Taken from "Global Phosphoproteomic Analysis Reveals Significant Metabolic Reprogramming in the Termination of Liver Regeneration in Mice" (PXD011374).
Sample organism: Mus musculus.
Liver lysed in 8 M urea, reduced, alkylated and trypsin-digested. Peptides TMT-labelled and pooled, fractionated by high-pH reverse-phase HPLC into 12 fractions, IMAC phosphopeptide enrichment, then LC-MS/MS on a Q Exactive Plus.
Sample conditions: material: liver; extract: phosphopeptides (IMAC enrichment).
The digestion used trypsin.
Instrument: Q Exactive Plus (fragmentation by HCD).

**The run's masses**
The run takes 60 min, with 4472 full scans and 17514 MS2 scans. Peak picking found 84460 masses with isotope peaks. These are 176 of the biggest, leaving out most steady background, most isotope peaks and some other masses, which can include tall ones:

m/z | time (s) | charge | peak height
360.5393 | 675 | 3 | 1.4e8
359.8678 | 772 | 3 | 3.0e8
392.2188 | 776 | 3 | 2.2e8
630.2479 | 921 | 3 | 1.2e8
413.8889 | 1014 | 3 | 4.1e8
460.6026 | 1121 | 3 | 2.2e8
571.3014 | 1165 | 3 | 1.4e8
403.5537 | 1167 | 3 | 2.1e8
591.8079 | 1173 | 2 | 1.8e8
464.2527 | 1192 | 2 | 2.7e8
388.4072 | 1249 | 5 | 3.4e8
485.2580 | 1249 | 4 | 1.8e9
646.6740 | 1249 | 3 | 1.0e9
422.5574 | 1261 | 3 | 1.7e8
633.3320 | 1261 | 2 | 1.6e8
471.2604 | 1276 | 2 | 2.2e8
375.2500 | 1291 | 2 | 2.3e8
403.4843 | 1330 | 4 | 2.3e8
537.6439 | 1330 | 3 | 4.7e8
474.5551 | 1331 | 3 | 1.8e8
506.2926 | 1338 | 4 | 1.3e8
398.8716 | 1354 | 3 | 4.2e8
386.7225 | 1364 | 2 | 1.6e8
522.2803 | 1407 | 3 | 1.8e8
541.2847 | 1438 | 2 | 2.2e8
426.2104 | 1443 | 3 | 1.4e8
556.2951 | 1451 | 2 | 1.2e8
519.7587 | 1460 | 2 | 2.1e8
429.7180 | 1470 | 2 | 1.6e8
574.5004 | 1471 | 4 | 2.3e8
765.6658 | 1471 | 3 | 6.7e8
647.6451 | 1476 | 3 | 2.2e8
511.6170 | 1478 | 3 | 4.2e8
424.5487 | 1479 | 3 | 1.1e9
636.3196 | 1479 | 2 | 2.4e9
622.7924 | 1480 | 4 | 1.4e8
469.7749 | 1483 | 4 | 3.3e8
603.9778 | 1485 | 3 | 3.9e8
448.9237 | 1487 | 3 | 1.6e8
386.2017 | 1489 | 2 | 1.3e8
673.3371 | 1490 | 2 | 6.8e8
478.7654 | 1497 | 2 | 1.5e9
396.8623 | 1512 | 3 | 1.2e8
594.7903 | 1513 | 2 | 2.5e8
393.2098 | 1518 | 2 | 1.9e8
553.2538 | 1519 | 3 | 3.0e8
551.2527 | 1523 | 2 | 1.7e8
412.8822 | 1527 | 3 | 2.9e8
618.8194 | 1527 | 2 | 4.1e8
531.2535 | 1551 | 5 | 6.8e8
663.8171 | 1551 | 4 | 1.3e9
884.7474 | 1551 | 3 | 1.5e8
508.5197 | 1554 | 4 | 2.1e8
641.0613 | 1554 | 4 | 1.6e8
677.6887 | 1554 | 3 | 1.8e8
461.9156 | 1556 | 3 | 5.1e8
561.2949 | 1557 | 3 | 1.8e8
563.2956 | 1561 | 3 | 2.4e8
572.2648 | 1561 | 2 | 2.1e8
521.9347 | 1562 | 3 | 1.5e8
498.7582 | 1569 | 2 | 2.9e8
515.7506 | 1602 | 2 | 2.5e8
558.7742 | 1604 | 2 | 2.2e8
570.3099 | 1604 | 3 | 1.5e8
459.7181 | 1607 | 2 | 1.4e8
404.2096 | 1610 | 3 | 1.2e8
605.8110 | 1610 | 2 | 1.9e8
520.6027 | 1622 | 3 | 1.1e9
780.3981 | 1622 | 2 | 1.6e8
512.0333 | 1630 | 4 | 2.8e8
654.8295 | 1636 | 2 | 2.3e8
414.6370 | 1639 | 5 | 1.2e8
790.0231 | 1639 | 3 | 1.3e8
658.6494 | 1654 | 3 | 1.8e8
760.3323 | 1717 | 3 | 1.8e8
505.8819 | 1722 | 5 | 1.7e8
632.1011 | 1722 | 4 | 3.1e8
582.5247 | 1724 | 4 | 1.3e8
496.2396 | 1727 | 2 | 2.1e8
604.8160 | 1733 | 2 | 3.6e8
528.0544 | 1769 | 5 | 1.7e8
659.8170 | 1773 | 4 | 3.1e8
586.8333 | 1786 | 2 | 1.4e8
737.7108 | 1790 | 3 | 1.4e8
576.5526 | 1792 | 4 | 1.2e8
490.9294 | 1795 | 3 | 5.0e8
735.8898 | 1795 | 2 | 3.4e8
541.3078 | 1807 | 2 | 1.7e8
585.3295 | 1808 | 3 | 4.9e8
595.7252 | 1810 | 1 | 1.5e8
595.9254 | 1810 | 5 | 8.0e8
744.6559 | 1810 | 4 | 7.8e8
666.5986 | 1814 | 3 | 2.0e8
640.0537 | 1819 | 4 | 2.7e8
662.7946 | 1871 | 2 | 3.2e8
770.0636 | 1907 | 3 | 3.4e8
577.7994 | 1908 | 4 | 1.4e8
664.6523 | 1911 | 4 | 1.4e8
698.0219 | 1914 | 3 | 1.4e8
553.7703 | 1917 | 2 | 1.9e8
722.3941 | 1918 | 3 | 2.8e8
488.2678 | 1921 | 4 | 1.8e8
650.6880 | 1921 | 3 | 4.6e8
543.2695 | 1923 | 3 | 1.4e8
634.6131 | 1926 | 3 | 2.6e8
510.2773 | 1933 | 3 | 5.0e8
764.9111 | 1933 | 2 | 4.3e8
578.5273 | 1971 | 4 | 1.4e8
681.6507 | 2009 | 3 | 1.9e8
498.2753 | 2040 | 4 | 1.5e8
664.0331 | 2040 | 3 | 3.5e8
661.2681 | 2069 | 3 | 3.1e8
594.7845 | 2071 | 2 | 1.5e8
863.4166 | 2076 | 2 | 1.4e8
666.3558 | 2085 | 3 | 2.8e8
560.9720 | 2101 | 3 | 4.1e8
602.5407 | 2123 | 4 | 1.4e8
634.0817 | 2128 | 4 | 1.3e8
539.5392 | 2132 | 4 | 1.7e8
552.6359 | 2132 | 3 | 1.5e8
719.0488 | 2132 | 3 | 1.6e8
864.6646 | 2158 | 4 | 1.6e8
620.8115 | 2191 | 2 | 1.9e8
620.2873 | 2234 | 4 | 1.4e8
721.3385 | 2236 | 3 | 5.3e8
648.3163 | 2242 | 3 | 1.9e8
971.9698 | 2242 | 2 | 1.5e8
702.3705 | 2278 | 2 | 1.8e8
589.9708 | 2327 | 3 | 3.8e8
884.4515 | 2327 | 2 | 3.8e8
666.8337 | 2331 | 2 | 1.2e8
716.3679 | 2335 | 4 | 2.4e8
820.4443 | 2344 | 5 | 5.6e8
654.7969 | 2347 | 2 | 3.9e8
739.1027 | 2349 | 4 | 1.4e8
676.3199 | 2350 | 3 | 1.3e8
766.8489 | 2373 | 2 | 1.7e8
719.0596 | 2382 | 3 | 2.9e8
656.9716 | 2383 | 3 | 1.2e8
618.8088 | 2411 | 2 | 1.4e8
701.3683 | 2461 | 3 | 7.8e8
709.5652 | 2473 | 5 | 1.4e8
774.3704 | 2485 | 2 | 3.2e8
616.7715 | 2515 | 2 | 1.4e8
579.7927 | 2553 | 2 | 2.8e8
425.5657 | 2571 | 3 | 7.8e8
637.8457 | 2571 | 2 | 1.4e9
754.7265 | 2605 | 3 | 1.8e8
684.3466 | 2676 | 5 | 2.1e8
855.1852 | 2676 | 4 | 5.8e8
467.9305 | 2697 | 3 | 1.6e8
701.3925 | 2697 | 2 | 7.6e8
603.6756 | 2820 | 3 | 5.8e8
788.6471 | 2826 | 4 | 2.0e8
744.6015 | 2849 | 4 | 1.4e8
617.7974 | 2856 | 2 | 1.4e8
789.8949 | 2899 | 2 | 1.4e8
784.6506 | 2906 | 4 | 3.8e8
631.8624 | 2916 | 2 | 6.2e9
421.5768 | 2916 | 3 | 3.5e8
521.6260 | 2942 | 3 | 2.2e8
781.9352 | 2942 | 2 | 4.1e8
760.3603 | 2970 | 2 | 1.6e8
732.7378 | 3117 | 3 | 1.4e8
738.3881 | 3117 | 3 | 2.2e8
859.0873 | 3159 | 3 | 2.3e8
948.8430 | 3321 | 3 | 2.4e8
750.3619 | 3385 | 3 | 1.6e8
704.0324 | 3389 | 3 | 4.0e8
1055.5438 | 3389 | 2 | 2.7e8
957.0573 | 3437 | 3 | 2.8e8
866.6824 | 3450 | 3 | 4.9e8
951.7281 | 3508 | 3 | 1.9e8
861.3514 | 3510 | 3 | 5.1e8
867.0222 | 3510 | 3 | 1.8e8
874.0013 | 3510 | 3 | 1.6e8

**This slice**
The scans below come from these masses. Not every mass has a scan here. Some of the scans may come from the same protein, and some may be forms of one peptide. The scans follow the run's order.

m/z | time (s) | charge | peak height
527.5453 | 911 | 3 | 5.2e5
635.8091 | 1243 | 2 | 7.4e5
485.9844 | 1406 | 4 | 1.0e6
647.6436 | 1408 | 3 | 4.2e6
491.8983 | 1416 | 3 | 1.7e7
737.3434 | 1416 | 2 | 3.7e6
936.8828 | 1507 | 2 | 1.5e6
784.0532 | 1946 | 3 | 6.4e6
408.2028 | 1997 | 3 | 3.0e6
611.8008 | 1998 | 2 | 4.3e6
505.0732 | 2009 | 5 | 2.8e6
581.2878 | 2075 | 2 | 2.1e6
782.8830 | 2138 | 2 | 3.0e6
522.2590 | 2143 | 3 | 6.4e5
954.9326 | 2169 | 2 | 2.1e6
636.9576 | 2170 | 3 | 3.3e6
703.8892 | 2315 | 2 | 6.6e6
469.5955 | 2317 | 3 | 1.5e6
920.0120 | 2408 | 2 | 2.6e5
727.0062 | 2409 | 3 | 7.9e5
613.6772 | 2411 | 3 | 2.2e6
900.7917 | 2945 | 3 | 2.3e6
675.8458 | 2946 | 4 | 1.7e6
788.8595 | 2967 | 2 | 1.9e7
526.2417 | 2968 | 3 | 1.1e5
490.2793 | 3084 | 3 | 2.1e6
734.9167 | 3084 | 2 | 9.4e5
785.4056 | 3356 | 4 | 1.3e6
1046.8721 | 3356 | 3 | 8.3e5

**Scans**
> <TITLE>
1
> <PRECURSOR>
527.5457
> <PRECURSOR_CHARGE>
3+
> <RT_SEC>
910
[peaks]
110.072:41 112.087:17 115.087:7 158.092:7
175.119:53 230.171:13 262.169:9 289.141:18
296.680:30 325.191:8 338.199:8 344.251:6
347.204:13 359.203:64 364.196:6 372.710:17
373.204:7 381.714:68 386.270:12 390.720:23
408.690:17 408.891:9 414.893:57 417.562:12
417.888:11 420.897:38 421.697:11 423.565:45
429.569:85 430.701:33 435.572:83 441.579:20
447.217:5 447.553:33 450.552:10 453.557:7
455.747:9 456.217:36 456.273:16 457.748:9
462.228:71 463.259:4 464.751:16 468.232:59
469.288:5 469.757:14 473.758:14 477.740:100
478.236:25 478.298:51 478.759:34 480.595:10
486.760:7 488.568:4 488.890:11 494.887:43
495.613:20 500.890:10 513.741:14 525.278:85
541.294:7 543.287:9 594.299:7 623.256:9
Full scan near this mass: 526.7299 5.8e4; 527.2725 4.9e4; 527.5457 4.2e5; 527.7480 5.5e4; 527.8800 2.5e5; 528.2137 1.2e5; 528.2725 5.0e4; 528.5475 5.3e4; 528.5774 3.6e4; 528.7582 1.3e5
Assigned peaks: no assignments
Proposed sequence: no peptide assigned

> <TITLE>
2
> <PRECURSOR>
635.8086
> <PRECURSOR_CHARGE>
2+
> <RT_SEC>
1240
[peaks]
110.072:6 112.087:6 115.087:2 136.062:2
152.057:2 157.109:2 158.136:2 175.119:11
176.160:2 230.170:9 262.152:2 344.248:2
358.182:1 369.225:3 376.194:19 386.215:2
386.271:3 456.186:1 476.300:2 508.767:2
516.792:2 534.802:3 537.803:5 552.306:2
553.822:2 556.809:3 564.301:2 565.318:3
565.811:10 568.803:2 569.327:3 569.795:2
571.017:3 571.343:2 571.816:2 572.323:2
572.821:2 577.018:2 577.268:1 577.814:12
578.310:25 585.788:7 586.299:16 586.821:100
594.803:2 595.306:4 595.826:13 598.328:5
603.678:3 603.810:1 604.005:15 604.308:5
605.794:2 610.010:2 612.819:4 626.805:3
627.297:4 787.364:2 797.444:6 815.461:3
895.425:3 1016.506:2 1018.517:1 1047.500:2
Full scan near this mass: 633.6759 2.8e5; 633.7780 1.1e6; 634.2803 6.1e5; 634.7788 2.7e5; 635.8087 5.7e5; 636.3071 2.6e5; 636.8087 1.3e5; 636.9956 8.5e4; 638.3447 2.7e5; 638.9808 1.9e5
Assigned peaks:
| m/z | ion |
|---|---|
| 175.12 | y1+ +R |
| 262.15 | y2+ +S |
| 376.19 | y4+ +GG |
| 604.31 | y6+ +LD |
| 386.27 | b1+ +(+229.16)-R |
| 895.43 | b5+ |
| 157.11 | y1-H2O+ |
| 358.18 | y4-H2O+ |
| 586.30 | y6-H2O+ |
| 787.36 | y8-H3PO4+ |
| 797.44 | b5-H3PO4+ |
| 586.82 | parent-H3PO4++ |
| 626.81 | parent-H2O++ |
| 627.30 | parent-NH3++ |
| 112.09 | imm R-NH3 |
| 230.17 | tag ion |
Proposed sequence: (+229.16)-RNS(+79.97)LDGGSR, probability 99%
From: Kinesin-like protein KIF1C (Kif1c, O35071)

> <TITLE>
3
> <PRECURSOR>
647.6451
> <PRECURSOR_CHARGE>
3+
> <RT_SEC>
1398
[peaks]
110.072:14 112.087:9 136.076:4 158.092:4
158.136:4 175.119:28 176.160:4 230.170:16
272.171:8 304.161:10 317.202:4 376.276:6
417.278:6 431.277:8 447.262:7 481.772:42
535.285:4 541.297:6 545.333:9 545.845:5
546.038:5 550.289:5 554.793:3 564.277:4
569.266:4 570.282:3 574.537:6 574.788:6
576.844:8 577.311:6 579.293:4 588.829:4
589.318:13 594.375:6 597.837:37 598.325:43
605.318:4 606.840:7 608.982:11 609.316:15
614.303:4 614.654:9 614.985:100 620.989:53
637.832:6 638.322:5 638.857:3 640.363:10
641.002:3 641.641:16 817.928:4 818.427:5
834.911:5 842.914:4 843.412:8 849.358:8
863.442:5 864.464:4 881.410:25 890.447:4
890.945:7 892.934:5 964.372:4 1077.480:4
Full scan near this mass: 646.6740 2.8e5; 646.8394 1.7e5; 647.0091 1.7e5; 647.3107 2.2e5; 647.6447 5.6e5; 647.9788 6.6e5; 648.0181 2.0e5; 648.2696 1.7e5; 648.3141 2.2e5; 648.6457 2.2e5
Assigned peaks:
| m/z | ion |
|---|---|
| 175.12 | y1+ +R |
| 569.27 | y5+ |
| 881.41 | y8+ +PSQ |
| 317.20 | b1+ +(+229.16)-S |
| 541.30 | b3+ +HS |
| 640.36 | b4+ +V |
| 447.26 | b6++ +PR |
| 579.29 | b8++ +S(+79.97)P |
| 158.09 | y1-NH3+ |
| 481.77 | b7-H3PO4++ |
| 570.28 | b8-H2O++ |
| 834.91 | b14-H3PO4++ |
| 614.99 | parent-H3PO4+++ |
| 641.64 | parent-H2O+++ |
| 110.07 | imm H |
| 112.09 | imm R-NH3 |
| 136.08 | imm Y |
| 230.17 | tag ion |
Proposed sequence: (+229.16)-SHSVPRS(+79.97)PSQGSYSR, probability 99%
From: Pleckstrin homology domain-containing family A member 6 (Plekha6, Q7TQG1)

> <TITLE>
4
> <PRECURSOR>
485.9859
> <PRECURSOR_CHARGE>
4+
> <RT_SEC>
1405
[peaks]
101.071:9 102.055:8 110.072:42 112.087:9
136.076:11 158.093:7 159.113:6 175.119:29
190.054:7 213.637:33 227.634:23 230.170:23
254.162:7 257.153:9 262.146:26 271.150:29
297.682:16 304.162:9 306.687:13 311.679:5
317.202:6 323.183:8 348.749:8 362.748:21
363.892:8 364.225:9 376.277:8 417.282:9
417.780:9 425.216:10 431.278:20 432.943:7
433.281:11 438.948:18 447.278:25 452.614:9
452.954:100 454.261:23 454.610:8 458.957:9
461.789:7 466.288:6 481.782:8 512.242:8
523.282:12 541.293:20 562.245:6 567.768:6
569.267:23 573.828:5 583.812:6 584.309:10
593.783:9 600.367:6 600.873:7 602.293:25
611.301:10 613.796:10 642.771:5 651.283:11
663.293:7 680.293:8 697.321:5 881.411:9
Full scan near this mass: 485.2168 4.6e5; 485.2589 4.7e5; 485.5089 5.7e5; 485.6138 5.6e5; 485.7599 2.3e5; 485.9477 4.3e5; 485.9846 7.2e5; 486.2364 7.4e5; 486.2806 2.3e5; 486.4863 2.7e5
The same neutral mass as scan 3, at another charge and at about the same time. Shared peaks include scan 3's b1+, b3+, y1+, y5+ and y8+.
Assigned peaks:
| m/z | ion |
|---|---|
| 175.12 | y1+ +R |
| 425.22 | y3+ +YS |
| 512.24 | y4+ +S |
| 569.27 | y5+ +G |
| 697.32 | y6+ +Q |
| 881.41 | y8+ +PS |
| 651.28 | y11++ +PRS(+79.97) |
| 317.20 | b1+ +(+229.16)-S |
| 454.26 | b2+ +H |
| 227.63 | b2++ |
| 541.29 | b3+ +S |
| 271.15 | b3++ |
| 158.09 | y1-NH3+ |
| 680.29 | y6-NH3+ |
| 602.29 | y11-H3PO4++ |
| 642.77 | y11-NH3++ |
| 523.28 | b3-H2O+ |
| 311.68 | b4-H2O++ |
| 613.80 | b9-H2O++ |
| 101.07 | imm Q |
| 110.07 | imm H |
| 112.09 | imm R-NH3 |
| 136.08 | imm Y |
| 230.17 | tag ion |
Proposed sequence: (+229.16)-SHSVPRS(+79.97)PSQGSYSR, probability 95%
From: Pleckstrin homology domain-containing family A member 6 (Plekha6, Q7TQG1)

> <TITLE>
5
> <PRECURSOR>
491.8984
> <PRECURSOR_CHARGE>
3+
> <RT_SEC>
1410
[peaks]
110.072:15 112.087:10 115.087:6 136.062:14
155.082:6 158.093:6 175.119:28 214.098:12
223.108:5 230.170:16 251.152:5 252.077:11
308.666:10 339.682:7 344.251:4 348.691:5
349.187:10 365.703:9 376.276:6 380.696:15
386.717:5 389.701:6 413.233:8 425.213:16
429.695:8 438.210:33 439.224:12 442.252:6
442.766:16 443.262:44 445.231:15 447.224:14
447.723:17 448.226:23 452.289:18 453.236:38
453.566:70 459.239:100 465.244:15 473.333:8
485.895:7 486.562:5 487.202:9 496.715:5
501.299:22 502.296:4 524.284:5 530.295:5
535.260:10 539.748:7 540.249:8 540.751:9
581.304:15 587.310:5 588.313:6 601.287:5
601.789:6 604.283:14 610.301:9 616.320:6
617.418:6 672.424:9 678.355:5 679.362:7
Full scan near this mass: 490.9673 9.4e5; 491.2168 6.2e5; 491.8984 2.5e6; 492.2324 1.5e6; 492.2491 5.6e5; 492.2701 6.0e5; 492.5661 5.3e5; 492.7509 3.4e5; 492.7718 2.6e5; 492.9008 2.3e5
Assigned peaks:
| m/z | ion |
|---|---|
| 175.12 | y1+ +R |
| 349.19 | y3+ +SS |
| 535.26 | y4+ +W |
| 487.20 | y7++ +DRS(+79.97) |
| 501.30 | b2+ +(+229.16)-RD |
| 251.15 | b2++ |
| 616.32 | b3+ +D |
| 308.67 | b3++ |
| 386.72 | b4++ +R |
| 158.09 | y1-NH3+ |
| 604.28 | y5-H3PO4+ |
| 380.70 | y6-H3PO4++ |
| 438.21 | y7-H3PO4++ |
| 459.24 | parent-H3PO4+++ |
| 485.90 | parent-H2O+++ |
| 112.09 | imm R-NH3 |
| 230.17 | tag ion |
Proposed sequence: (+229.16)-RDDRS(+79.97)WSSR, probability 85%; (+229.16)-RDDRSWSS(+79.97)R, probability 10%
Same sequence; the site is what is uncertain.
From: Eukaryotic translation initiation factor 4B (Eif4b, Q8BGD9)

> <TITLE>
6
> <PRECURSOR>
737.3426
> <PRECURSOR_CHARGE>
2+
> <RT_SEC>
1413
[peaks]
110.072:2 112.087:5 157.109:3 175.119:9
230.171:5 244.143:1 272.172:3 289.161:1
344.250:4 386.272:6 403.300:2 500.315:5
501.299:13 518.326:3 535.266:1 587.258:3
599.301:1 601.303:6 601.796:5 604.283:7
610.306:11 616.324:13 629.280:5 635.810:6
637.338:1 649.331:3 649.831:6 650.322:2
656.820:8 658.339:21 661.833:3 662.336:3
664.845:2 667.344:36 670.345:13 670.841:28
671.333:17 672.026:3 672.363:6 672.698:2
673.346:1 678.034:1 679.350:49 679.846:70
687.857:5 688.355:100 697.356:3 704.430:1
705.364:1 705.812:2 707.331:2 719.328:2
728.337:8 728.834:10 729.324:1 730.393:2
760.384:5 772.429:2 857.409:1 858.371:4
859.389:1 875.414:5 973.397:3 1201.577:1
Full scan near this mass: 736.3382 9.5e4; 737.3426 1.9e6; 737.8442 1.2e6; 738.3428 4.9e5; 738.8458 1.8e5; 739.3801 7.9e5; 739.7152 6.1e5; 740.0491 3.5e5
Same neutral mass as scan 5, in a different charge state and at about the same time. Recurring here: scan 5's b2+, b3+, y1+ and y4+.
Assigned peaks:
| m/z | ion |
|---|---|
| 175.12 | y1+ +R |
| 535.27 | y4+ +WSS |
| 858.37 | y6+ +RS(+79.97) |
| 973.40 | y7+ +D |
| 386.27 | b1+ +(+229.16)-R |
| 501.30 | b2+ +D |
| 616.32 | b3+ +D |
| 772.43 | b4+ +R |
| 157.11 | y1-H2O+ |
| 244.14 | y2-H2O+ |
| 604.28 | y5-H3PO4+ |
| 760.38 | y6-H3PO4+ |
| 875.41 | y7-H3PO4+ |
| 599.30 | b3-NH3+ |
| 1201.58 | b8-H3PO4+ |
| 601.30 | b8-H3PO4++ |
| 688.36 | parent-H3PO4++ |
| 728.34 | parent-H2O++ |
| 728.83 | parent-NH3++ |
| 112.09 | imm R-NH3 |
| 230.17 | tag ion |
Proposed sequence: (+229.16)-RDDRS(+79.97)WSSR, probability 60%; (+229.16)-RDDRSWSS(+79.97)R, probability 35%; (+229.16)-RDDRSWS(+79.97)SR, probability 5%
Same sequence; the site is what is uncertain.
From: Eukaryotic translation initiation factor 4B (Eif4b, Q8BGD9)

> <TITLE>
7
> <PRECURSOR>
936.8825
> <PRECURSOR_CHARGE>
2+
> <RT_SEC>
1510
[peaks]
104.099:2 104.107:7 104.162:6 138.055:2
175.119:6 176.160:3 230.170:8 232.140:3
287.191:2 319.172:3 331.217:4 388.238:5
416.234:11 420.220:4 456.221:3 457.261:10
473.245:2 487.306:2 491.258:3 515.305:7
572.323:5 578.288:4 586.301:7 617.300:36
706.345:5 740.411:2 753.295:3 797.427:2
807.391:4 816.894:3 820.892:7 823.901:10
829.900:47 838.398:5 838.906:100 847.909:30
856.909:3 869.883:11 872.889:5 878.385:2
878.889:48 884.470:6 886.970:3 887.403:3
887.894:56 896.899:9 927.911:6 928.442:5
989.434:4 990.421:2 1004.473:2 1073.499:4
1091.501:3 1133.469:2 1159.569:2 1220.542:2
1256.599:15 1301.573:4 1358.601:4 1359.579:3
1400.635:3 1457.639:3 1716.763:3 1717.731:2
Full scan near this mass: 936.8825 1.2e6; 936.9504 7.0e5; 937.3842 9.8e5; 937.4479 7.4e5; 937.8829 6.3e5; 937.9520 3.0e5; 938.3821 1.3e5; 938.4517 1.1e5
Assigned peaks:
| m/z | ion |
|---|---|
| 175.12 | y1+ +R |
| 232.14 | y2+ +G |
| 319.17 | y3+ +S |
| 420.22 | y4+ +T |
| 491.26 | y5+ +A |
| 578.29 | y6+ +S |
| 706.35 | y8+ +GA |
| 807.39 | y9+ +T |
| 331.22 | b1+ +(+229.16)-T |
| 388.24 | b2+ +G |
| 473.25 | y5-H2O+ |
| 1004.47 | y11-H2O+ |
| 1091.50 | y12-H3PO4+ |
| 1220.54 | y13-H3PO4+ |
| 457.26 | b3-H3PO4+ |
| 586.30 | b4-H3PO4+ |
| 753.30 | b5-H3PO4+ |
| 887.89 | parent-H3PO4++ |
| 230.17 | tag ion |
Proposed sequence: (+229.16)-TGS(+79.97)ES(+79.97)SQTGASATSGR, probability 50%; (+229.16)-TGS(+79.97)ESS(+79.97)QTGASATSGR, probability 50%
Same sequence; the site is what is uncertain.
From: Eukaryotic translation initiation factor 4B (Eif4b, Q8BGD9)

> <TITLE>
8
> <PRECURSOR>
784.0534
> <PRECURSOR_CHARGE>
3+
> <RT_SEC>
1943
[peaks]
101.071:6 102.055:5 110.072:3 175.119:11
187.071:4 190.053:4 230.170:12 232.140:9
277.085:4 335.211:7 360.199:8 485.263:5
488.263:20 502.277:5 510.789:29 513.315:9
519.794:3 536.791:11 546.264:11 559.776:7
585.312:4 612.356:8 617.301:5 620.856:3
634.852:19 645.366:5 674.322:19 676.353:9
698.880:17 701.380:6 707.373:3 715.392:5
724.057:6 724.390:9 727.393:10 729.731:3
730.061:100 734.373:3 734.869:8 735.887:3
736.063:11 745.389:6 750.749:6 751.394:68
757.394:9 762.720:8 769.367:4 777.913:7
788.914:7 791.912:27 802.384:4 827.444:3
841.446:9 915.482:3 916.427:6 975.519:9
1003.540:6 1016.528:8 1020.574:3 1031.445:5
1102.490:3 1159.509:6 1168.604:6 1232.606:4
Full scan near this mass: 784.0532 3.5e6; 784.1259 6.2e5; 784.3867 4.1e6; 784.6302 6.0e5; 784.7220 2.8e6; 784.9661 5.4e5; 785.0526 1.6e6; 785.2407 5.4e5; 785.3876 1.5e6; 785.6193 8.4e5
Assigned peaks:
| m/z | ion |
|---|---|
| 175.12 | y1+ +R |
| 232.14 | y2+ +G |
| 513.32 | y5+ +PAL |
| 335.21 | y6++ +R |
| 559.78 | y10++ |
| 1016.53 | y17++ |
| 190.05 | b1+ +(+42.01)-M(+15.99) |
| 676.35 | b3+ +EK(+229.16) |
| 915.48 | b6+ +PAA |
| 1232.61 | b9+ +STE |
| 1020.57 | y10-H3PO4+ |
| 510.79 | y10-H3PO4++ |
| 788.91 | y16-H3PO4++ |
| 612.36 | b3-CH4SO+ |
| 1168.60 | b9-CH4SO+ |
| 751.39 | parent-H3PO4+++ |
| 762.72 | parent-CH4SO+++ |
| 101.07 | imm Q |
| 102.06 | imm E |
| 230.17 | tag ion |
Proposed sequence: (+42.01)-M(+15.99)EK(+229.16)PAASTEPQGS(+79.97)RPALGR, probability 99%
From: START domain-containing protein 10 (Stard10, Q9JMD3)

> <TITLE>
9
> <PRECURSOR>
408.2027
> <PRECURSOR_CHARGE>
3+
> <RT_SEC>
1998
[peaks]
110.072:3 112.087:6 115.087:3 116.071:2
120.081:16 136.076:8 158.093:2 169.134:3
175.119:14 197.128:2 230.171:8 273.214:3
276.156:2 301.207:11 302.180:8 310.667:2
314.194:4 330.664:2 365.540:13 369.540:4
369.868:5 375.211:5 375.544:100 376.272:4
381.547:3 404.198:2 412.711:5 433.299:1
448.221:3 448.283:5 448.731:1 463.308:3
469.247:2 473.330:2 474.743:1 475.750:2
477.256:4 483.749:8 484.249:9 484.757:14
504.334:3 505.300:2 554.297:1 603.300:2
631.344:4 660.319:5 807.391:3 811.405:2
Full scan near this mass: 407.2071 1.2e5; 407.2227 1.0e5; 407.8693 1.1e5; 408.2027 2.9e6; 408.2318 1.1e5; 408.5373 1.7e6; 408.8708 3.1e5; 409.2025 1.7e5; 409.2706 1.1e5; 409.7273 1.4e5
Assigned peaks:
| m/z | ion |
|---|---|
| 175.12 | y1+ +R |
| 276.16 | y4++ +GYR |
| 301.21 | b1+ +(+229.16)-A |
| 505.30 | b3+ +FG |
| 158.09 | y1-NH3+ |
| 314.19 | y2-NH3+ |
| 477.26 | y3-NH3+ |
| 310.67 | y5-H3PO4++ |
| 412.71 | y7-H3PO4++ |
| 631.34 | b5-H3PO4+ |
| 273.21 | a1+ |
| 375.54 | parent-H3PO4+++ |
| 112.09 | imm R-NH3 |
| 120.08 | imm F |
| 136.08 | imm Y |
| 230.17 | tag ion |
Proposed sequence: (+229.16)-AFGS(+79.97)GYRR, probability 99%
From: Eukaryotic translation initiation factor 4B (Eif4b, Q8BGD9)

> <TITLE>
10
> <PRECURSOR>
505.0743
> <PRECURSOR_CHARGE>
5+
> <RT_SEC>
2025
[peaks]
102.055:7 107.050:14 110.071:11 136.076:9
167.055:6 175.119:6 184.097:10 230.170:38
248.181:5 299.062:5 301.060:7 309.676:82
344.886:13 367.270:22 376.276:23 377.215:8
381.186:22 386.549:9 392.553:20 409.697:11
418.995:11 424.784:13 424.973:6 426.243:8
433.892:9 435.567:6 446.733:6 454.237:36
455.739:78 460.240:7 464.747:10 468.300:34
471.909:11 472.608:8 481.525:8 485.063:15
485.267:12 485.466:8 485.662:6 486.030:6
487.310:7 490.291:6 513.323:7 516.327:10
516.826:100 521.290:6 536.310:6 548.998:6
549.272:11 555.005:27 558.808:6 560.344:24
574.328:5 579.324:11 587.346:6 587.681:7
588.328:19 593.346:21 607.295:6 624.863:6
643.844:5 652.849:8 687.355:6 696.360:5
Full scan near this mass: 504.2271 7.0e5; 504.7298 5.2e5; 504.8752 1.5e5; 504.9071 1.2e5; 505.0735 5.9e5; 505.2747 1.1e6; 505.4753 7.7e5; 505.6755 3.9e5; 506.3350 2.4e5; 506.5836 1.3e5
Assigned peaks:
| m/z | ion |
|---|---|
| 376.28 | y1+ +K(+229.16) |
| 367.27 | y2++ +K(+229.16) |
| 424.78 | y3++ +D |
| 468.30 | y4++ +S |
| 516.83 | y5++ +P |
| 344.89 | y5+++ |
| 560.34 | y6++ +S |
| 624.86 | y7++ +E |
| 555.01 | y9+++ +GK(+229.16) |
| 593.35 | y10+++ +D |
| 588.33 | b7-H3PO4++ |
| 652.85 | b8-H3PO4++ |
| 696.36 | b9-H3PO4++ |
| 102.06 | imm E |
| 136.08 | imm Y |
| 230.17 | tag ion |
Proposed sequence: (+229.16)-SYS(+79.97)PDGK(+229.16)ESPSDK(+229.16)K(+229.16), probability 75%; (+229.16)-S(+79.97)YSPDGK(+229.16)ESPSDK(+229.16)K(+229.16), probability 20%
Same sequence; the site is what is uncertain.
From: Matrin-3 (Matr3, Q8K310)

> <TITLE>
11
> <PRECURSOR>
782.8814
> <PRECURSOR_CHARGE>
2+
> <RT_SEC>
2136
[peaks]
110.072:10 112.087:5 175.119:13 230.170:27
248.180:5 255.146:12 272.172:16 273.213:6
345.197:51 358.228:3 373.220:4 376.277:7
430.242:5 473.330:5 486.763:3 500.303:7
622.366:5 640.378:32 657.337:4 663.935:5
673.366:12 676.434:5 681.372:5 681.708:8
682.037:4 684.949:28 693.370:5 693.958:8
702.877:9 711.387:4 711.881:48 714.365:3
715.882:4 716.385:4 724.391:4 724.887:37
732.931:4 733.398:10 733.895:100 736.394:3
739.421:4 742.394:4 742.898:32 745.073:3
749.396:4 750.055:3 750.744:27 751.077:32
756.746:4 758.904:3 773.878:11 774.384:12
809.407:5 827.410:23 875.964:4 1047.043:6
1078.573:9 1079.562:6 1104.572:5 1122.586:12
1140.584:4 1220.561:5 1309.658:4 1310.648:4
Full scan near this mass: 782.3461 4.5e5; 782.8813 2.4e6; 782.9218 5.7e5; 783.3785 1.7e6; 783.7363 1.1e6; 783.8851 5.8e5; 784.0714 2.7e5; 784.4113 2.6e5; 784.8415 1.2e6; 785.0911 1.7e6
Assigned peaks:
| m/z | ion |
|---|---|
| 175.12 | y1+ +R |
| 272.17 | y2+ +P |
| 373.22 | y3+ +T |
| 430.24 | y4+ +G |
| 640.38 | y6+ +PL |
| 1220.56 | y11+ |
| 345.20 | b1+ +(+229.16)-D |
| 657.34 | b4+ +PSQ |
| 255.15 | y2-NH3+ |
| 622.37 | y6-H2O+ |
| 1122.59 | y11-H3PO4+ |
| 827.41 | b6-H3PO4+ |
| 733.90 | parent-H3PO4++ |
| 773.88 | parent-H2O++ |
| 112.09 | imm R-NH3 |
| 230.17 | tag ion |
| 774.38 | parent-H2O++ 13C |
Proposed sequence: (+229.16)-DPSQTS(+79.97)PLGTPR, probability 90%; (+229.16)-DPSQT(+79.97)SPLGTPR, probability 10%
Same sequence; the site is what is uncertain.
From: Pleckstrin homology domain-containing family A member 6 (Plekha6, Q7TQG1)

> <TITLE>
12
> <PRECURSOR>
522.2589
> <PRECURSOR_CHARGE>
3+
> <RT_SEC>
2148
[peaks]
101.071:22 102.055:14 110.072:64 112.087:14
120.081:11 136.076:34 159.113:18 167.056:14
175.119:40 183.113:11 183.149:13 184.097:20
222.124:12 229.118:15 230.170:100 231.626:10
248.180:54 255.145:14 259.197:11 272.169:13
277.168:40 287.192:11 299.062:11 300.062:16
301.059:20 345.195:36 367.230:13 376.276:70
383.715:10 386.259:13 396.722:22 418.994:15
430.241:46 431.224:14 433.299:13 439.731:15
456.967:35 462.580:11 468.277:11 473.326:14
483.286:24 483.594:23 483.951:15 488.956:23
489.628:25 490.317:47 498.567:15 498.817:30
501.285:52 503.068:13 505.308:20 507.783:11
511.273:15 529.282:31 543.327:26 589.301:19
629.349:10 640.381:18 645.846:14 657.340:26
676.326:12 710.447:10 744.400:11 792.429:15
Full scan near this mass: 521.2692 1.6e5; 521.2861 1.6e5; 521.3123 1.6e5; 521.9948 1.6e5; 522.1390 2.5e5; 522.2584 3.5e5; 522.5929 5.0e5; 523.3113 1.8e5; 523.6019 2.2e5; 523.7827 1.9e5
The same neutral mass as scan 11, at another charge and at about the same time. Shared peaks include scan 11's b1+, b4+, y1+, y2+, y4+ and y6+.
Assigned peaks:
| m/z | ion |
|---|---|
| 175.12 | y1+ +R |
| 272.17 | y2+ +P |
| 430.24 | y4+ +GT |
| 543.33 | y5+ +L |
| 640.38 | y6+ +P |
| 345.20 | b1+ +(+229.16)-D |
| 529.28 | b3+ +PS |
| 657.34 | b4+ +Q |
| 255.15 | y2-NH3+ |
| 511.27 | b3-H2O+ |
| 501.29 | a3+ |
| 629.35 | a4+ |
| 101.07 | imm Q |
| 112.09 | imm R-NH3 |
| 230.17 | tag ion |
Proposed sequence: (+229.16)-DPSQTS(+79.97)PLGTPR, probability 90%; (+229.16)-DPSQT(+79.97)SPLGTPR, probability 5%
Same sequence; the site is what is uncertain.
From: Pleckstrin homology domain-containing family A member 6 (Plekha6, Q7TQG1)

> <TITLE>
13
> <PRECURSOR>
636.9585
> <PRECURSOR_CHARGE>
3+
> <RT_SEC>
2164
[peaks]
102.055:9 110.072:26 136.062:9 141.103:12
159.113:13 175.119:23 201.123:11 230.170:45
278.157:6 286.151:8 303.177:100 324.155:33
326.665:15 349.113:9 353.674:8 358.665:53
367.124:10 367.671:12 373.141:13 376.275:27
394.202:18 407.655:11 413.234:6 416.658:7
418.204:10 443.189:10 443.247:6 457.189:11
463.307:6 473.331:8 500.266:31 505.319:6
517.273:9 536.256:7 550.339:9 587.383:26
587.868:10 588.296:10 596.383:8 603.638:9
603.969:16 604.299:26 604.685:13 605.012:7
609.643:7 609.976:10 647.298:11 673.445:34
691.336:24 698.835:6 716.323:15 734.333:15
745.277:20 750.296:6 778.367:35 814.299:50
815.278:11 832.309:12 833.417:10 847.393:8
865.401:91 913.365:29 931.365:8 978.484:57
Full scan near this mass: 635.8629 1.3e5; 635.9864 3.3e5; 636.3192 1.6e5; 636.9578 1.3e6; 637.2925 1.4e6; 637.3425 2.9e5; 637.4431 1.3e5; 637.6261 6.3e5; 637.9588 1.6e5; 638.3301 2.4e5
Assigned peaks:
| m/z | ion |
|---|---|
| 175.12 | y1+ +R |
| 303.18 | y2+ +Q |
| 418.20 | y3+ +D |
| 517.27 | y4+ +V |
| 604.30 | y5+ +S |
| 691.34 | y6+ +S |
| 778.37 | y7+ +S |
| 865.40 | y8+ +S |
| 978.48 | y9+ +I |
| 745.28 | b5+ |
| 832.31 | b6+ +S |
| 286.15 | y2-NH3+ |
| 847.39 | y8-H2O+ |
| 443.25 | b3-H3PO4+ |
| 500.27 | b4-H3PO4+ |
| 647.30 | b5-H3PO4+ |
| 734.33 | b6-H3PO4+ |
| 814.30 | b6-H2O+ |
| 913.37 | b7-H2O+ |
| 201.12 | int(IS) |
| 230.17 | tag ion |
Proposed sequence: (+229.16)-SGS(+79.97)GM(+15.99)SVISSSSVDQR, probability 75%; (+229.16)-S(+79.97)GSGM(+15.99)SVISSSSVDQR, probability 25%
Same sequence; the site is what is uncertain.
From: Intersectin-1 (Itsn1, Q9Z0R4)

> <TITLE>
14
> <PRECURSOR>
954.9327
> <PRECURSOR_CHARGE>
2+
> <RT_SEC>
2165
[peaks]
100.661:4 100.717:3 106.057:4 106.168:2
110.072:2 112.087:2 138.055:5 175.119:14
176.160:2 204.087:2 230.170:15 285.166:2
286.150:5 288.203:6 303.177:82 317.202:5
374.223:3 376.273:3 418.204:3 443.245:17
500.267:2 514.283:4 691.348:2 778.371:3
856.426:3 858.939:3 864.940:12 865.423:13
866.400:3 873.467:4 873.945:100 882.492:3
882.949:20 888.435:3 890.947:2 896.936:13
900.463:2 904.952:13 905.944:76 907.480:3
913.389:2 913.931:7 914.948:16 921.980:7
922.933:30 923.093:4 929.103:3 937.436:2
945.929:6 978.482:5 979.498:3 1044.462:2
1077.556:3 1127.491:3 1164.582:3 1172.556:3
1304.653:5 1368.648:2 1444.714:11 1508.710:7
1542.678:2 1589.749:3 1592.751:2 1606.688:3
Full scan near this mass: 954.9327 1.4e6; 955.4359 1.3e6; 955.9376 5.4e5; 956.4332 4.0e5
Assigned peaks:
| m/z | ion |
|---|---|
| 175.12 | y1+ +R |
| 303.18 | y2+ +Q |
| 418.20 | y3+ +D |
| 778.37 | y7+ |
| 978.48 | y9+ +IS |
| 1077.56 | y10+ +V |
| 1164.58 | y11+ +S |
| 1368.65 | y13+ +GM(+15.99) |
| 317.20 | b1+ +(+229.16)-S |
| 374.22 | b2+ +G |
| 1044.46 | b8+ |
| 1606.69 | b14+ |
| 285.17 | y2-H2O+ |
| 286.15 | y2-NH3+ |
| 443.25 | b3-H3PO4+ |
| 500.27 | b4-H3PO4+ |
| 1508.71 | b14-H3PO4+ |
| 1542.68 | b14-CH4SO+ |
| 905.94 | parent-H3PO4++ |
| 922.93 | parent-CH4SO++ |
| 945.93 | parent-H2O++ |
| 112.09 | imm R-NH3 |
| 230.17 | tag ion |
Proposed sequence: (+229.16)-SGS(+79.97)GM(+15.99)SVISSSSVDQR, probability 99%
From: Intersectin-1 (Itsn1, Q9Z0R4)

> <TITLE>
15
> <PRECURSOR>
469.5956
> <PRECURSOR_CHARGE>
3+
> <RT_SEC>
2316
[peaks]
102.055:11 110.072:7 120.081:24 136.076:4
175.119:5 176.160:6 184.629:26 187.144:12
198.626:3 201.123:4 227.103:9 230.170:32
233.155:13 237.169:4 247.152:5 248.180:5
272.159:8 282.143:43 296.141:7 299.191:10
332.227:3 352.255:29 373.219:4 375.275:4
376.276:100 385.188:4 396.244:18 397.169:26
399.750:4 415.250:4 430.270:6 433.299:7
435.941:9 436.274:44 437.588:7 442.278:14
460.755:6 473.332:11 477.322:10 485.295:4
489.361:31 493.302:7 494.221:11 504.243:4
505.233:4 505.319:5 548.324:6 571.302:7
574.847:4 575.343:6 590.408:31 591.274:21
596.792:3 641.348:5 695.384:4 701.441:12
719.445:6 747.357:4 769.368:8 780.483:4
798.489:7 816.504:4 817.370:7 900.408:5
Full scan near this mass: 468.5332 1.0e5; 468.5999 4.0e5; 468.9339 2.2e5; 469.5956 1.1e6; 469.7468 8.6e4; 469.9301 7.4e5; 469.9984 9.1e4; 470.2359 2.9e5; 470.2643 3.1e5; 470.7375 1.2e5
Assigned peaks:
| m/z | ion |
|---|---|
| 376.28 | y1+ +K(+229.16) |
| 489.36 | y2+ +I |
| 590.41 | y3+ +T |
| 719.45 | y4+ +E |
| 816.50 | y5+ +P |
| 397.17 | b1+ +(+229.16)-S(+79.97) |
| 494.22 | b2+ +P |
| 591.27 | b3+ +P |
| 817.37 | b5+ +PE |
| 701.44 | y4-H2O+ |
| 798.49 | y5-H2O+ |
| 399.75 | y5-H2O++ |
| 396.24 | b2-H3PO4+ |
| 493.30 | b3-H3PO4+ |
| 900.41 | b6-H2O+ |
| 102.06 | imm E |
| 230.17 | tag ion |
Proposed sequence: (+229.16)-S(+79.97)PPPETIK(+229.16), probability 99%
From: Probable JmjC domain-containing histone demethylation protein 2C (Jmjd1c, Q69ZK6)

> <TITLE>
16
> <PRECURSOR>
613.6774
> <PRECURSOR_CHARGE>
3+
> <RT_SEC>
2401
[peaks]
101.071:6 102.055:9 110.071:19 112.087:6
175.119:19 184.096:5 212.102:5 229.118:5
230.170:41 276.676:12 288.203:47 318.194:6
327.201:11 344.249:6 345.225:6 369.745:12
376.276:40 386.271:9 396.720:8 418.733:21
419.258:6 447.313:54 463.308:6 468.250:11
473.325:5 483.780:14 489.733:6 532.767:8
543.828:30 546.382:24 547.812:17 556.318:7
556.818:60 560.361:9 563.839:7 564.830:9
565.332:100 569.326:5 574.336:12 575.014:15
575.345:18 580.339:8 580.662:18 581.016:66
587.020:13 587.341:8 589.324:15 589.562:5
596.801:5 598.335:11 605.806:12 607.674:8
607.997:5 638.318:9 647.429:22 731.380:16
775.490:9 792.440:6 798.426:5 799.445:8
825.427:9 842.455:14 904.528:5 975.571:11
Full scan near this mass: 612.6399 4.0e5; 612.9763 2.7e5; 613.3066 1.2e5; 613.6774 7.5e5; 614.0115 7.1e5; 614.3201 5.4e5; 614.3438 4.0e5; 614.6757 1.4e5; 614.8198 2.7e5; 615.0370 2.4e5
Assigned peaks:
| m/z | ion |
|---|---|
| 376.28 | y1+ +K(+229.16) |
| 447.31 | y2+ +A |
| 546.38 | y3+ +V |
| 647.43 | y4+ +T |
| 775.49 | y5+ +Q |
| 904.53 | y6+ +E |
| 975.57 | y7+ +A |
| 386.27 | b1+ +(+229.16)-R |
| 468.25 | b6++ |
| 532.77 | b7++ +E |
| 596.80 | b8++ +Q |
| 276.68 | b3-H3PO4++ |
| 327.20 | b4-H3PO4++ |
| 419.26 | b6-H3PO4++ |
| 483.78 | b7-H3PO4++ |
| 547.81 | b8-H3PO4++ |
| 598.34 | b9-H3PO4++ |
| 638.32 | b9-H2O++ |
| 581.02 | parent-H3PO4+++ |
| 607.67 | parent-H2O+++ |
| 608.00 | parent-NH3+++ |
| 101.07 | imm Q |
| 102.06 | imm E |
| 112.09 | imm R-NH3 |
| 230.17 | tag ion |
Proposed sequence: (+229.16)-RPS(+79.97)TIAEQTVAK(+229.16), probability 90%; (+229.16)-RPST(+79.97)IAEQTVAK(+229.16), probability 5%
Same sequence; the site is what is uncertain.
From: Serine/threonine-protein kinase SIK2 (Sik2, Q8CFH6)

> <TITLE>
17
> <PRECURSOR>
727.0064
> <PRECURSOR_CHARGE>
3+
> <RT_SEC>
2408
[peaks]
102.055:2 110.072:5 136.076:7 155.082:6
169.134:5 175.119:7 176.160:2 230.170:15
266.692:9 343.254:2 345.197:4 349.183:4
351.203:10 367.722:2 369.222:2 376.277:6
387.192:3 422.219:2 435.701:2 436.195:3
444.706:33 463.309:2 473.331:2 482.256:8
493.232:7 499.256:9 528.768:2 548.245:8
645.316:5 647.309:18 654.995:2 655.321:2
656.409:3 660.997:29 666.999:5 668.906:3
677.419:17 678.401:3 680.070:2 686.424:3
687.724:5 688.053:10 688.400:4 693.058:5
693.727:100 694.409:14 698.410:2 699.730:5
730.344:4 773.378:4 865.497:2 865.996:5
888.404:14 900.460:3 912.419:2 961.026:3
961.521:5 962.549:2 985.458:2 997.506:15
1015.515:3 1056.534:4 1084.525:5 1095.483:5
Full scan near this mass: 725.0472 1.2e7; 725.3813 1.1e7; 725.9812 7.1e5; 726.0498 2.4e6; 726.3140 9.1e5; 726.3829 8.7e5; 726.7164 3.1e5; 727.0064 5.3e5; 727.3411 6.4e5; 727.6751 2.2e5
Assigned peaks:
| m/z | ion |
|---|---|
| 175.12 | y1+ +R |
| 647.31 | y6+ |
| 1095.48 | y10+ |
| 548.25 | y10++ |
| 345.20 | b1+ +(+229.16)-D |
| 482.26 | b2+ +H |
| 645.32 | b3+ +Y |
| 773.38 | b4+ +Q |
| 387.19 | b4++ |
| 888.40 | b5+ +D |
| 444.71 | b5++ |
| 985.46 | b6+ +P |
| 493.23 | b6++ |
| 1084.53 | b7+ +V |
| 730.34 | y7-H3PO4+ |
| 422.22 | y8-H3PO4++ |
| 900.46 | y9-H3PO4+ |
| 997.51 | y10-H3PO4+ |
| 499.26 | y10-H3PO4++ |
| 435.70 | b5-H2O++ |
| 436.20 | b5-NH3++ |
| 1056.53 | a7+ |
| 351.20 | int(PVPG) |
| 110.07 | imm H |
| 136.08 | imm Y |
| 230.17 | tag ion |
Proposed sequence: (+229.16)-DHYQDPVPGIT(+79.97)PSSSNR, probability 98%
From: Transcription elongation factor SPT6 (Supt6h, Q62383)

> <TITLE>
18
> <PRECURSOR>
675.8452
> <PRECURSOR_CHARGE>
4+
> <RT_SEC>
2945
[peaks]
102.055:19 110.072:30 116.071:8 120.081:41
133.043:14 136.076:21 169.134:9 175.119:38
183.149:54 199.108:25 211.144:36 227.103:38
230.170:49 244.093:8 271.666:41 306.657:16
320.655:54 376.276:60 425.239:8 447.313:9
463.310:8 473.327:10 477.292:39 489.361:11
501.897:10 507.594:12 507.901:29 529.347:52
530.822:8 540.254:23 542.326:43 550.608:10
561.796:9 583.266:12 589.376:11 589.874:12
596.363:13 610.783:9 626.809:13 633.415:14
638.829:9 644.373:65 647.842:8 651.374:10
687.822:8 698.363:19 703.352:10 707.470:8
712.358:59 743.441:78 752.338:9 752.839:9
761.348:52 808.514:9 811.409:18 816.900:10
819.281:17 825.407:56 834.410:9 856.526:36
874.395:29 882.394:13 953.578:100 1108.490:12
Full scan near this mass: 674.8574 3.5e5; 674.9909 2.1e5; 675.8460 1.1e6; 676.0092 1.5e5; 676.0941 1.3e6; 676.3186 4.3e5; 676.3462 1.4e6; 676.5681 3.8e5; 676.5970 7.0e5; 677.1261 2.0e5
Assigned peaks:
| m/z | ion |
|---|---|
| 175.12 | y1+ +R |
| 529.35 | y4+ +QLI |
| 644.37 | y5+ +D |
| 743.44 | y6+ +V |
| 856.53 | y7+ +L |
| 953.58 | y8+ +P |
| 477.29 | y8++ |
| 320.66 | b3++ +(+229.16)-SRS(+79.97) |
| 834.41 | b5+ +PP |
| 610.78 | b8++ +DRD |
| 761.35 | b11++ +ATE |
| 507.90 | b11+++ |
| 540.25 | b12+++ +P |
| 874.40 | b13++ +E |
| 583.27 | b13+++ |
| 542.33 | b3-H3PO4+ |
| 271.67 | b3-H3PO4++ |
| 561.80 | b8-H3PO4++ |
| 647.84 | b10-H3PO4++ |
| 687.82 | b10-H2O++ |
| 712.36 | b11-H3PO4++ |
| 752.34 | b11-H2O++ |
| 752.84 | b11-NH3++ |
| 825.41 | b13-H3PO4++ |
| 183.15 | int(PL-CO) |
| 199.11 | int(EP-CO) |
| 211.14 | int(PL) |
| 227.10 | int(EP) |
| 244.09 | int(DQ) |
| 425.24 | int(PLVD) |
| 102.06 | imm E |
| 230.17 | tag ion |
Proposed sequence: (+229.16)-SRS(+79.97)PPDRDATEPEPLVDQLIR, probability 85%; (+229.16)-S(+79.97)RSPPDRDATEPEPLVDQLIR, probability 15%
Same sequence; the site is what is uncertain.
From: F-box/WD repeat-containing protein 8 (Fbxw8, Q8BIA4)

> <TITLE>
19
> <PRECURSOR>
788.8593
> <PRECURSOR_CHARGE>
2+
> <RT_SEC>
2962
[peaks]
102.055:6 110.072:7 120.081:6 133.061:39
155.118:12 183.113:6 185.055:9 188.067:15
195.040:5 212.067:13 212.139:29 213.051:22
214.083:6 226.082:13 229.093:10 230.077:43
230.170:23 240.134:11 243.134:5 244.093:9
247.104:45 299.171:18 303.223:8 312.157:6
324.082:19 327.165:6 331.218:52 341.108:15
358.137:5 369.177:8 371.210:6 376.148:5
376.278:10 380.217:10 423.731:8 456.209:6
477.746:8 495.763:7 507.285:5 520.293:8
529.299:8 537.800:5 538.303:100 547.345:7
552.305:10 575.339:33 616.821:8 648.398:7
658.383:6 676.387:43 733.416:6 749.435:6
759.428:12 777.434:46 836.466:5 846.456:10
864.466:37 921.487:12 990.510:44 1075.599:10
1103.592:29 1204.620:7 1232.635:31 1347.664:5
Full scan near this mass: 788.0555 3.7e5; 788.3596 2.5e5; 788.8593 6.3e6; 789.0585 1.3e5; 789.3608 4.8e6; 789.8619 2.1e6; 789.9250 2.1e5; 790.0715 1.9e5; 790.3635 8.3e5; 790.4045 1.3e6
Assigned peaks:
| m/z | ion |
|---|---|
| 133.06 | y1+ +N |
| 247.10 | y2+ +N |
| 376.15 | y3+ +E |
| 331.22 | b1+ +(+229.16)-T |
| 575.34 | b3+ +PF |
| 676.39 | b4+ +T |
| 777.43 | b5+ +T |
| 864.47 | b6+ +S |
| 921.49 | b7+ +G |
| 229.09 | y2-H2O+ |
| 230.08 | y2-NH3+ |
| 358.14 | y3-H2O+ |
| 658.38 | b4-H2O+ |
| 759.43 | b5-H2O+ |
| 846.46 | b6-H2O+ |
| 990.51 | b8-H3PO4+ |
| 1103.59 | b9-H3PO4+ |
| 1232.64 | b10-H3PO4+ |
| 303.22 | a1+ |
| 547.35 | a3+ |
| 749.44 | a5+ |
| 226.08 | int(EN-H2O) |
| 243.13 | int(LE) |
| 244.09 | int(EN) |
| 102.06 | imm E |
| 120.08 | imm F |
| 230.17 | tag ion |
Proposed sequence: (+229.16)-TPFTTSGS(+79.97)LENN, probability 99%
From: Cysteine dioxygenase type 1 (Cdo1, P60334)

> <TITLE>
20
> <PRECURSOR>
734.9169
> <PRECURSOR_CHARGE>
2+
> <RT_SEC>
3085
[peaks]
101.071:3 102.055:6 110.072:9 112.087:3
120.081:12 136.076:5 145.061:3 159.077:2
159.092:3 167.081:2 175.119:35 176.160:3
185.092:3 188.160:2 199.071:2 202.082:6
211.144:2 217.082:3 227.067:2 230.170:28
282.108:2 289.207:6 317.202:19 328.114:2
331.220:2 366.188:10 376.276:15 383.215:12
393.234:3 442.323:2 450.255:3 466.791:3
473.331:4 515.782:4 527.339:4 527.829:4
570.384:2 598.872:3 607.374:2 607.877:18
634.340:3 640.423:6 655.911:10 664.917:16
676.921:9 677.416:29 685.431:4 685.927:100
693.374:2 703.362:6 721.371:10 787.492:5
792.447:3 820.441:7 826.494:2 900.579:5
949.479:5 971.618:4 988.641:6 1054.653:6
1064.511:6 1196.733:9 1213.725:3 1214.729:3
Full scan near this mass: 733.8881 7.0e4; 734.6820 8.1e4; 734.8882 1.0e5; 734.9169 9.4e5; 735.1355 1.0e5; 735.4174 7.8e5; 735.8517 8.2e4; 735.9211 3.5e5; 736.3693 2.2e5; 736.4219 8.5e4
Assigned peaks:
| m/z | ion |
|---|---|
| 175.12 | y1+ +R |
| 331.22 | y2+ +R |
| 317.20 | b1+ +(+229.16)-S |
| 527.34 | b3+ +PL |
| 640.42 | b4+ +I |
| 787.49 | b5+ +F |
| 900.58 | b6+ +L |
| 971.62 | b7+ +A |
| 1054.65 | y9-H3PO4+ |
| 527.83 | y9-H3PO4++ |
| 1196.73 | b9-H3PO4+ |
| 598.87 | b9-H3PO4++ |
| 289.21 | a1+ |
| 685.93 | parent-H3PO4++ |
| 211.14 | int(PL) |
| 112.09 | imm R-NH3 |
| 120.08 | imm F |
| 230.17 | tag ion |
Proposed sequence: (+229.16)-SPLIFLAS(+79.97)RR, probability 99%
From: G-protein coupled receptor 39 (Gpr39, Q5U431)

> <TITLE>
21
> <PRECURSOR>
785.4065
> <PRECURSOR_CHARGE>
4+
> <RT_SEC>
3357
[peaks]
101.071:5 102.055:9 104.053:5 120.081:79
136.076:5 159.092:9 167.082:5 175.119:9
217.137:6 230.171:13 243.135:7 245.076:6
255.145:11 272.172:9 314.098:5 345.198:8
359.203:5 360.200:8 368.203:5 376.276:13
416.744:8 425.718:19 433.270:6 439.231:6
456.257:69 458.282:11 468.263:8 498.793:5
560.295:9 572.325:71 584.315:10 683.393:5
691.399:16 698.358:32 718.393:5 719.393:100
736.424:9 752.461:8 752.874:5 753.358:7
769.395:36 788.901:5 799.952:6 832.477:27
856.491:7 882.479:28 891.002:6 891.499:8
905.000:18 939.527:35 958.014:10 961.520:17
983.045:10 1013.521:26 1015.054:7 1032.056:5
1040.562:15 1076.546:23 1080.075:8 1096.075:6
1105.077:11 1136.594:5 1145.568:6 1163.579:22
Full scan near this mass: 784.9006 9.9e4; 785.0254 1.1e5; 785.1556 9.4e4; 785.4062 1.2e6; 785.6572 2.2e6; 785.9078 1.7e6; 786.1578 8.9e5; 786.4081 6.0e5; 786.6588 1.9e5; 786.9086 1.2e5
Assigned peaks:
| m/z | ion |
|---|---|
| 175.12 | y1+ +R |
| 272.17 | y2+ +P |
| 359.20 | y3+ +S |
| 456.26 | y4+ +P |
| 584.32 | y5+ +Q |
| 698.36 | y6+ +N |
| 769.40 | y7+ +A |
| 882.48 | y8+ +L |
| 1013.52 | y9+ +M |
| 799.95 | y12++ +K(+229.16)DI |
| 856.49 | y13++ +L |
| 345.20 | b1+ +(+229.16)-D |
| 458.28 | b2+ +L |
| 572.33 | b3+ +N |
| 719.39 | b4+ +F |
| 832.48 | b5+ +L |
| 961.52 | b6+ +E |
| 1076.55 | b7+ +D |
| 1163.58 | b8+ +S |
| 255.15 | y2-NH3+ |
| 439.23 | y4-NH3+ |
| 891.00 | y14-H3PO4++ |
| 939.53 | y15-H3PO4++ |
| 983.05 | y16-H3PO4++ |
| 1040.56 | y17-H3PO4++ |
| 1105.08 | y18-H3PO4++ |
| 1145.57 | b8-H2O+ |
| 958.01 | b13-H3PO4++ |
| 1080.08 | b15-H3PO4++ |
| 691.40 | a4+ |
| 243.14 | int(LE) |
| 245.08 | int(ED) |
| 101.07 | imm Q |
| 102.06 | imm E |
| 104.05 | imm M |
| 120.08 | imm F |
| 230.17 | tag ion |
| 891.50 | y14-H3PO4++ 13C |
Proposed sequence: (+229.16)-DLNFLEDSPS(+79.97)LK(+229.16)DIMLANQPSPR, probability 99%
From: Serine/threonine-protein kinase SIK2 (Sik2, Q8CFH6)

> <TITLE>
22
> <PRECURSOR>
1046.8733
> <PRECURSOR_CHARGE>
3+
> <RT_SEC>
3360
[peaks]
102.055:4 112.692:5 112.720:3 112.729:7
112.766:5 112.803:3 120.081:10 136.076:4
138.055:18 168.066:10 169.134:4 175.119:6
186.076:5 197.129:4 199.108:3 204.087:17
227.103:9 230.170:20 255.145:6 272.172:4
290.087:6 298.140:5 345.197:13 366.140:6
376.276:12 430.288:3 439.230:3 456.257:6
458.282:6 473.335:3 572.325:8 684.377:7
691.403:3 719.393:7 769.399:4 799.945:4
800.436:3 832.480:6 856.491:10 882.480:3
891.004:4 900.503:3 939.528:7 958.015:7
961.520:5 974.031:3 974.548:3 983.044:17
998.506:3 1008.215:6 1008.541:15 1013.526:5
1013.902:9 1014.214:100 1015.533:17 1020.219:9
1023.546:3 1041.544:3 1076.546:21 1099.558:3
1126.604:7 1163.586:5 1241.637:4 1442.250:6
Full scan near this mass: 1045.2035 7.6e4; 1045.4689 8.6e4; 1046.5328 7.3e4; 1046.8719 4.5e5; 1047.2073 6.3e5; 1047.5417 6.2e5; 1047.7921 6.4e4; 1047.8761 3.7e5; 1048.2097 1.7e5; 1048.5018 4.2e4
The same neutral mass as scan 21, in a different charge state and at about the same time. Recurring here: scan 21's y1+, y2+, y4+, y7+, y8+, y9+, y12++ and y13++.
Assigned peaks:
| m/z | ion |
|---|---|
| 175.12 | y1+ +R |
| 272.17 | y2+ +P |
| 456.26 | y4+ +PS |
| 769.40 | y7+ +ANQ |
| 882.48 | y8+ +L |
| 1013.53 | y9+ +M |
| 1126.60 | y10+ +I |
| 1241.64 | y11+ +D |
| 799.95 | y12++ +K(+229.16) |
| 856.49 | y13++ +L |
| 345.20 | b1+ +(+229.16)-D |
| 458.28 | b2+ +L |
| 572.33 | b3+ +N |
| 719.39 | b4+ +F |
| 832.48 | b5+ +L |
| 961.52 | b6+ +E |
| 1076.55 | b7+ +D |
| 1163.59 | b8+ +S |
| 255.15 | y2-NH3+ |
| 439.23 | y4-NH3+ |
| 891.00 | y14-H3PO4++ |
| 939.53 | y15-H3PO4++ |
| 983.04 | y16-H3PO4++ |
| 900.50 | b12-H3PO4++ |
| 958.02 | b13-H3PO4++ |
| 430.29 | a2+ |
| 691.40 | a4+ |
| 1014.21 | parent-H3PO4+++ |
| 102.06 | imm E |
| 120.08 | imm F |
| 230.17 | tag ion |
Proposed sequence: (+229.16)-DLNFLEDSPS(+79.97)LK(+229.16)DIMLANQPSPR, probability 98%
From: Serine/threonine-protein kinase SIK2 (Sik2, Q8CFH6)

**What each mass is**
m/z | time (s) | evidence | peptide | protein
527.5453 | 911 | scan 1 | unlabelled | -
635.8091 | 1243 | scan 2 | (+229.16)-RNS(+79.97)LDGGSR | Kif1c
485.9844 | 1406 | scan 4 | (+229.16)-SHSVPRS(+79.97)PSQGSYSR | Plekha6
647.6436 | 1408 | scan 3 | (+229.16)-SHSVPRS(+79.97)PSQGSYSR | Plekha6
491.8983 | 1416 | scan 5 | (+229.16)-RDDRS(+79.97)WSSR (site uncertain) | Eif4b
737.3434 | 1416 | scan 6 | (+229.16)-RDDRS(+79.97)WSSR (site uncertain) | Eif4b
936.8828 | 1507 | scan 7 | (+229.16)-TGS(+79.97)ES(+79.97)SQTGASATSGR (site uncertain) | Eif4b
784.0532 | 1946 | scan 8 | (+42.01)-M(+15.99)EK(+229.16)PAASTEPQGS(+79.97)RPALGR | Stard10
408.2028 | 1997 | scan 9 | (+229.16)-AFGS(+79.97)GYRR | Eif4b
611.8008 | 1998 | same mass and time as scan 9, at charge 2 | (+229.16)-AFGS(+79.97)GYRR | Eif4b
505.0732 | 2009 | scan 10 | (+229.16)-SYS(+79.97)PDGK(+229.16)ESPSDK(+229.16)K(+229.16) (site uncertain) | Matr3
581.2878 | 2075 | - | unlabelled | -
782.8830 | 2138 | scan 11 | (+229.16)-DPSQTS(+79.97)PLGTPR (site uncertain) | Plekha6
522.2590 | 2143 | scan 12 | (+229.16)-DPSQTS(+79.97)PLGTPR (site uncertain) | Plekha6
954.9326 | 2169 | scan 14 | (+229.16)-SGS(+79.97)GM(+15.99)SVISSSSVDQR | Itsn1
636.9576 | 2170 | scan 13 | (+229.16)-SGS(+79.97)GM(+15.99)SVISSSSVDQR (site uncertain) | Itsn1
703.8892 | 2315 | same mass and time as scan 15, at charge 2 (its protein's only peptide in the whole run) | (+229.16)-S(+79.97)PPPETIK(+229.16) | Jmjd1c (rests on one peptide)
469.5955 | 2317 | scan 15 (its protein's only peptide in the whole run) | (+229.16)-S(+79.97)PPPETIK(+229.16) | Jmjd1c (rests on one peptide)
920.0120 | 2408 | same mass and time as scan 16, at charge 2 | (+229.16)-RPS(+79.97)TIAEQTVAK(+229.16) (site uncertain) | Sik2
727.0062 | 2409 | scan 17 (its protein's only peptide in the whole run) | (+229.16)-DHYQDPVPGIT(+79.97)PSSSNR | Supt6h (rests on one peptide)
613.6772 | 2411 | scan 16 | (+229.16)-RPS(+79.97)TIAEQTVAK(+229.16) (site uncertain) | Sik2
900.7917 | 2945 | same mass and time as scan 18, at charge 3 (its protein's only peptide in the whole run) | (+229.16)-SRS(+79.97)PPDRDATEPEPLVDQLIR (site uncertain) | Fbxw8 (rests on one peptide)
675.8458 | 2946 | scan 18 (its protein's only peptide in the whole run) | (+229.16)-SRS(+79.97)PPDRDATEPEPLVDQLIR (site uncertain) | Fbxw8 (rests on one peptide)
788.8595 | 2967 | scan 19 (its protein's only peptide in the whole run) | (+229.16)-TPFTTSGS(+79.97)LENN | Cdo1 (rests on one peptide)
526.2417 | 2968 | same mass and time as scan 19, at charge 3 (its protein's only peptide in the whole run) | (+229.16)-TPFTTSGS(+79.97)LENN | Cdo1 (rests on one peptide)
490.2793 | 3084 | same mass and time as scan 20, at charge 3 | (+229.16)-SPLIFLAS(+79.97)RR | Gpr39
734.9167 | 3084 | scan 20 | (+229.16)-SPLIFLAS(+79.97)RR | Gpr39
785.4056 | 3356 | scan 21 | (+229.16)-DLNFLEDSPS(+79.97)LK(+229.16)DIMLANQPSPR | Sik2
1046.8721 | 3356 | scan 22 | (+229.16)-DLNFLEDSPS(+79.97)LK(+229.16)DIMLANQPSPR | Sik2

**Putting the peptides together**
- Scans 3, 4, 11 and 12: 2 peptides of Pleckstrin homology domain-containing family A member 6 (Plekha6, Q7TQG1). These scans cover residues 453-467 and 859-870 of its 1173 residues.
- Scans 5, 6, 7 and 9: 3 peptides of Eukaryotic translation initiation factor 4B (Eif4b, Q8BGD9). These scans cover residues 280-287, 305-313 and 420-435 of its 611 residues.
- Scans 16, 21 and 22: 2 peptides of Serine/threonine-protein kinase SIK2 (Sik2, Q8CFH6). These scans cover residues 356-367 and 525-547 of its 931 residues.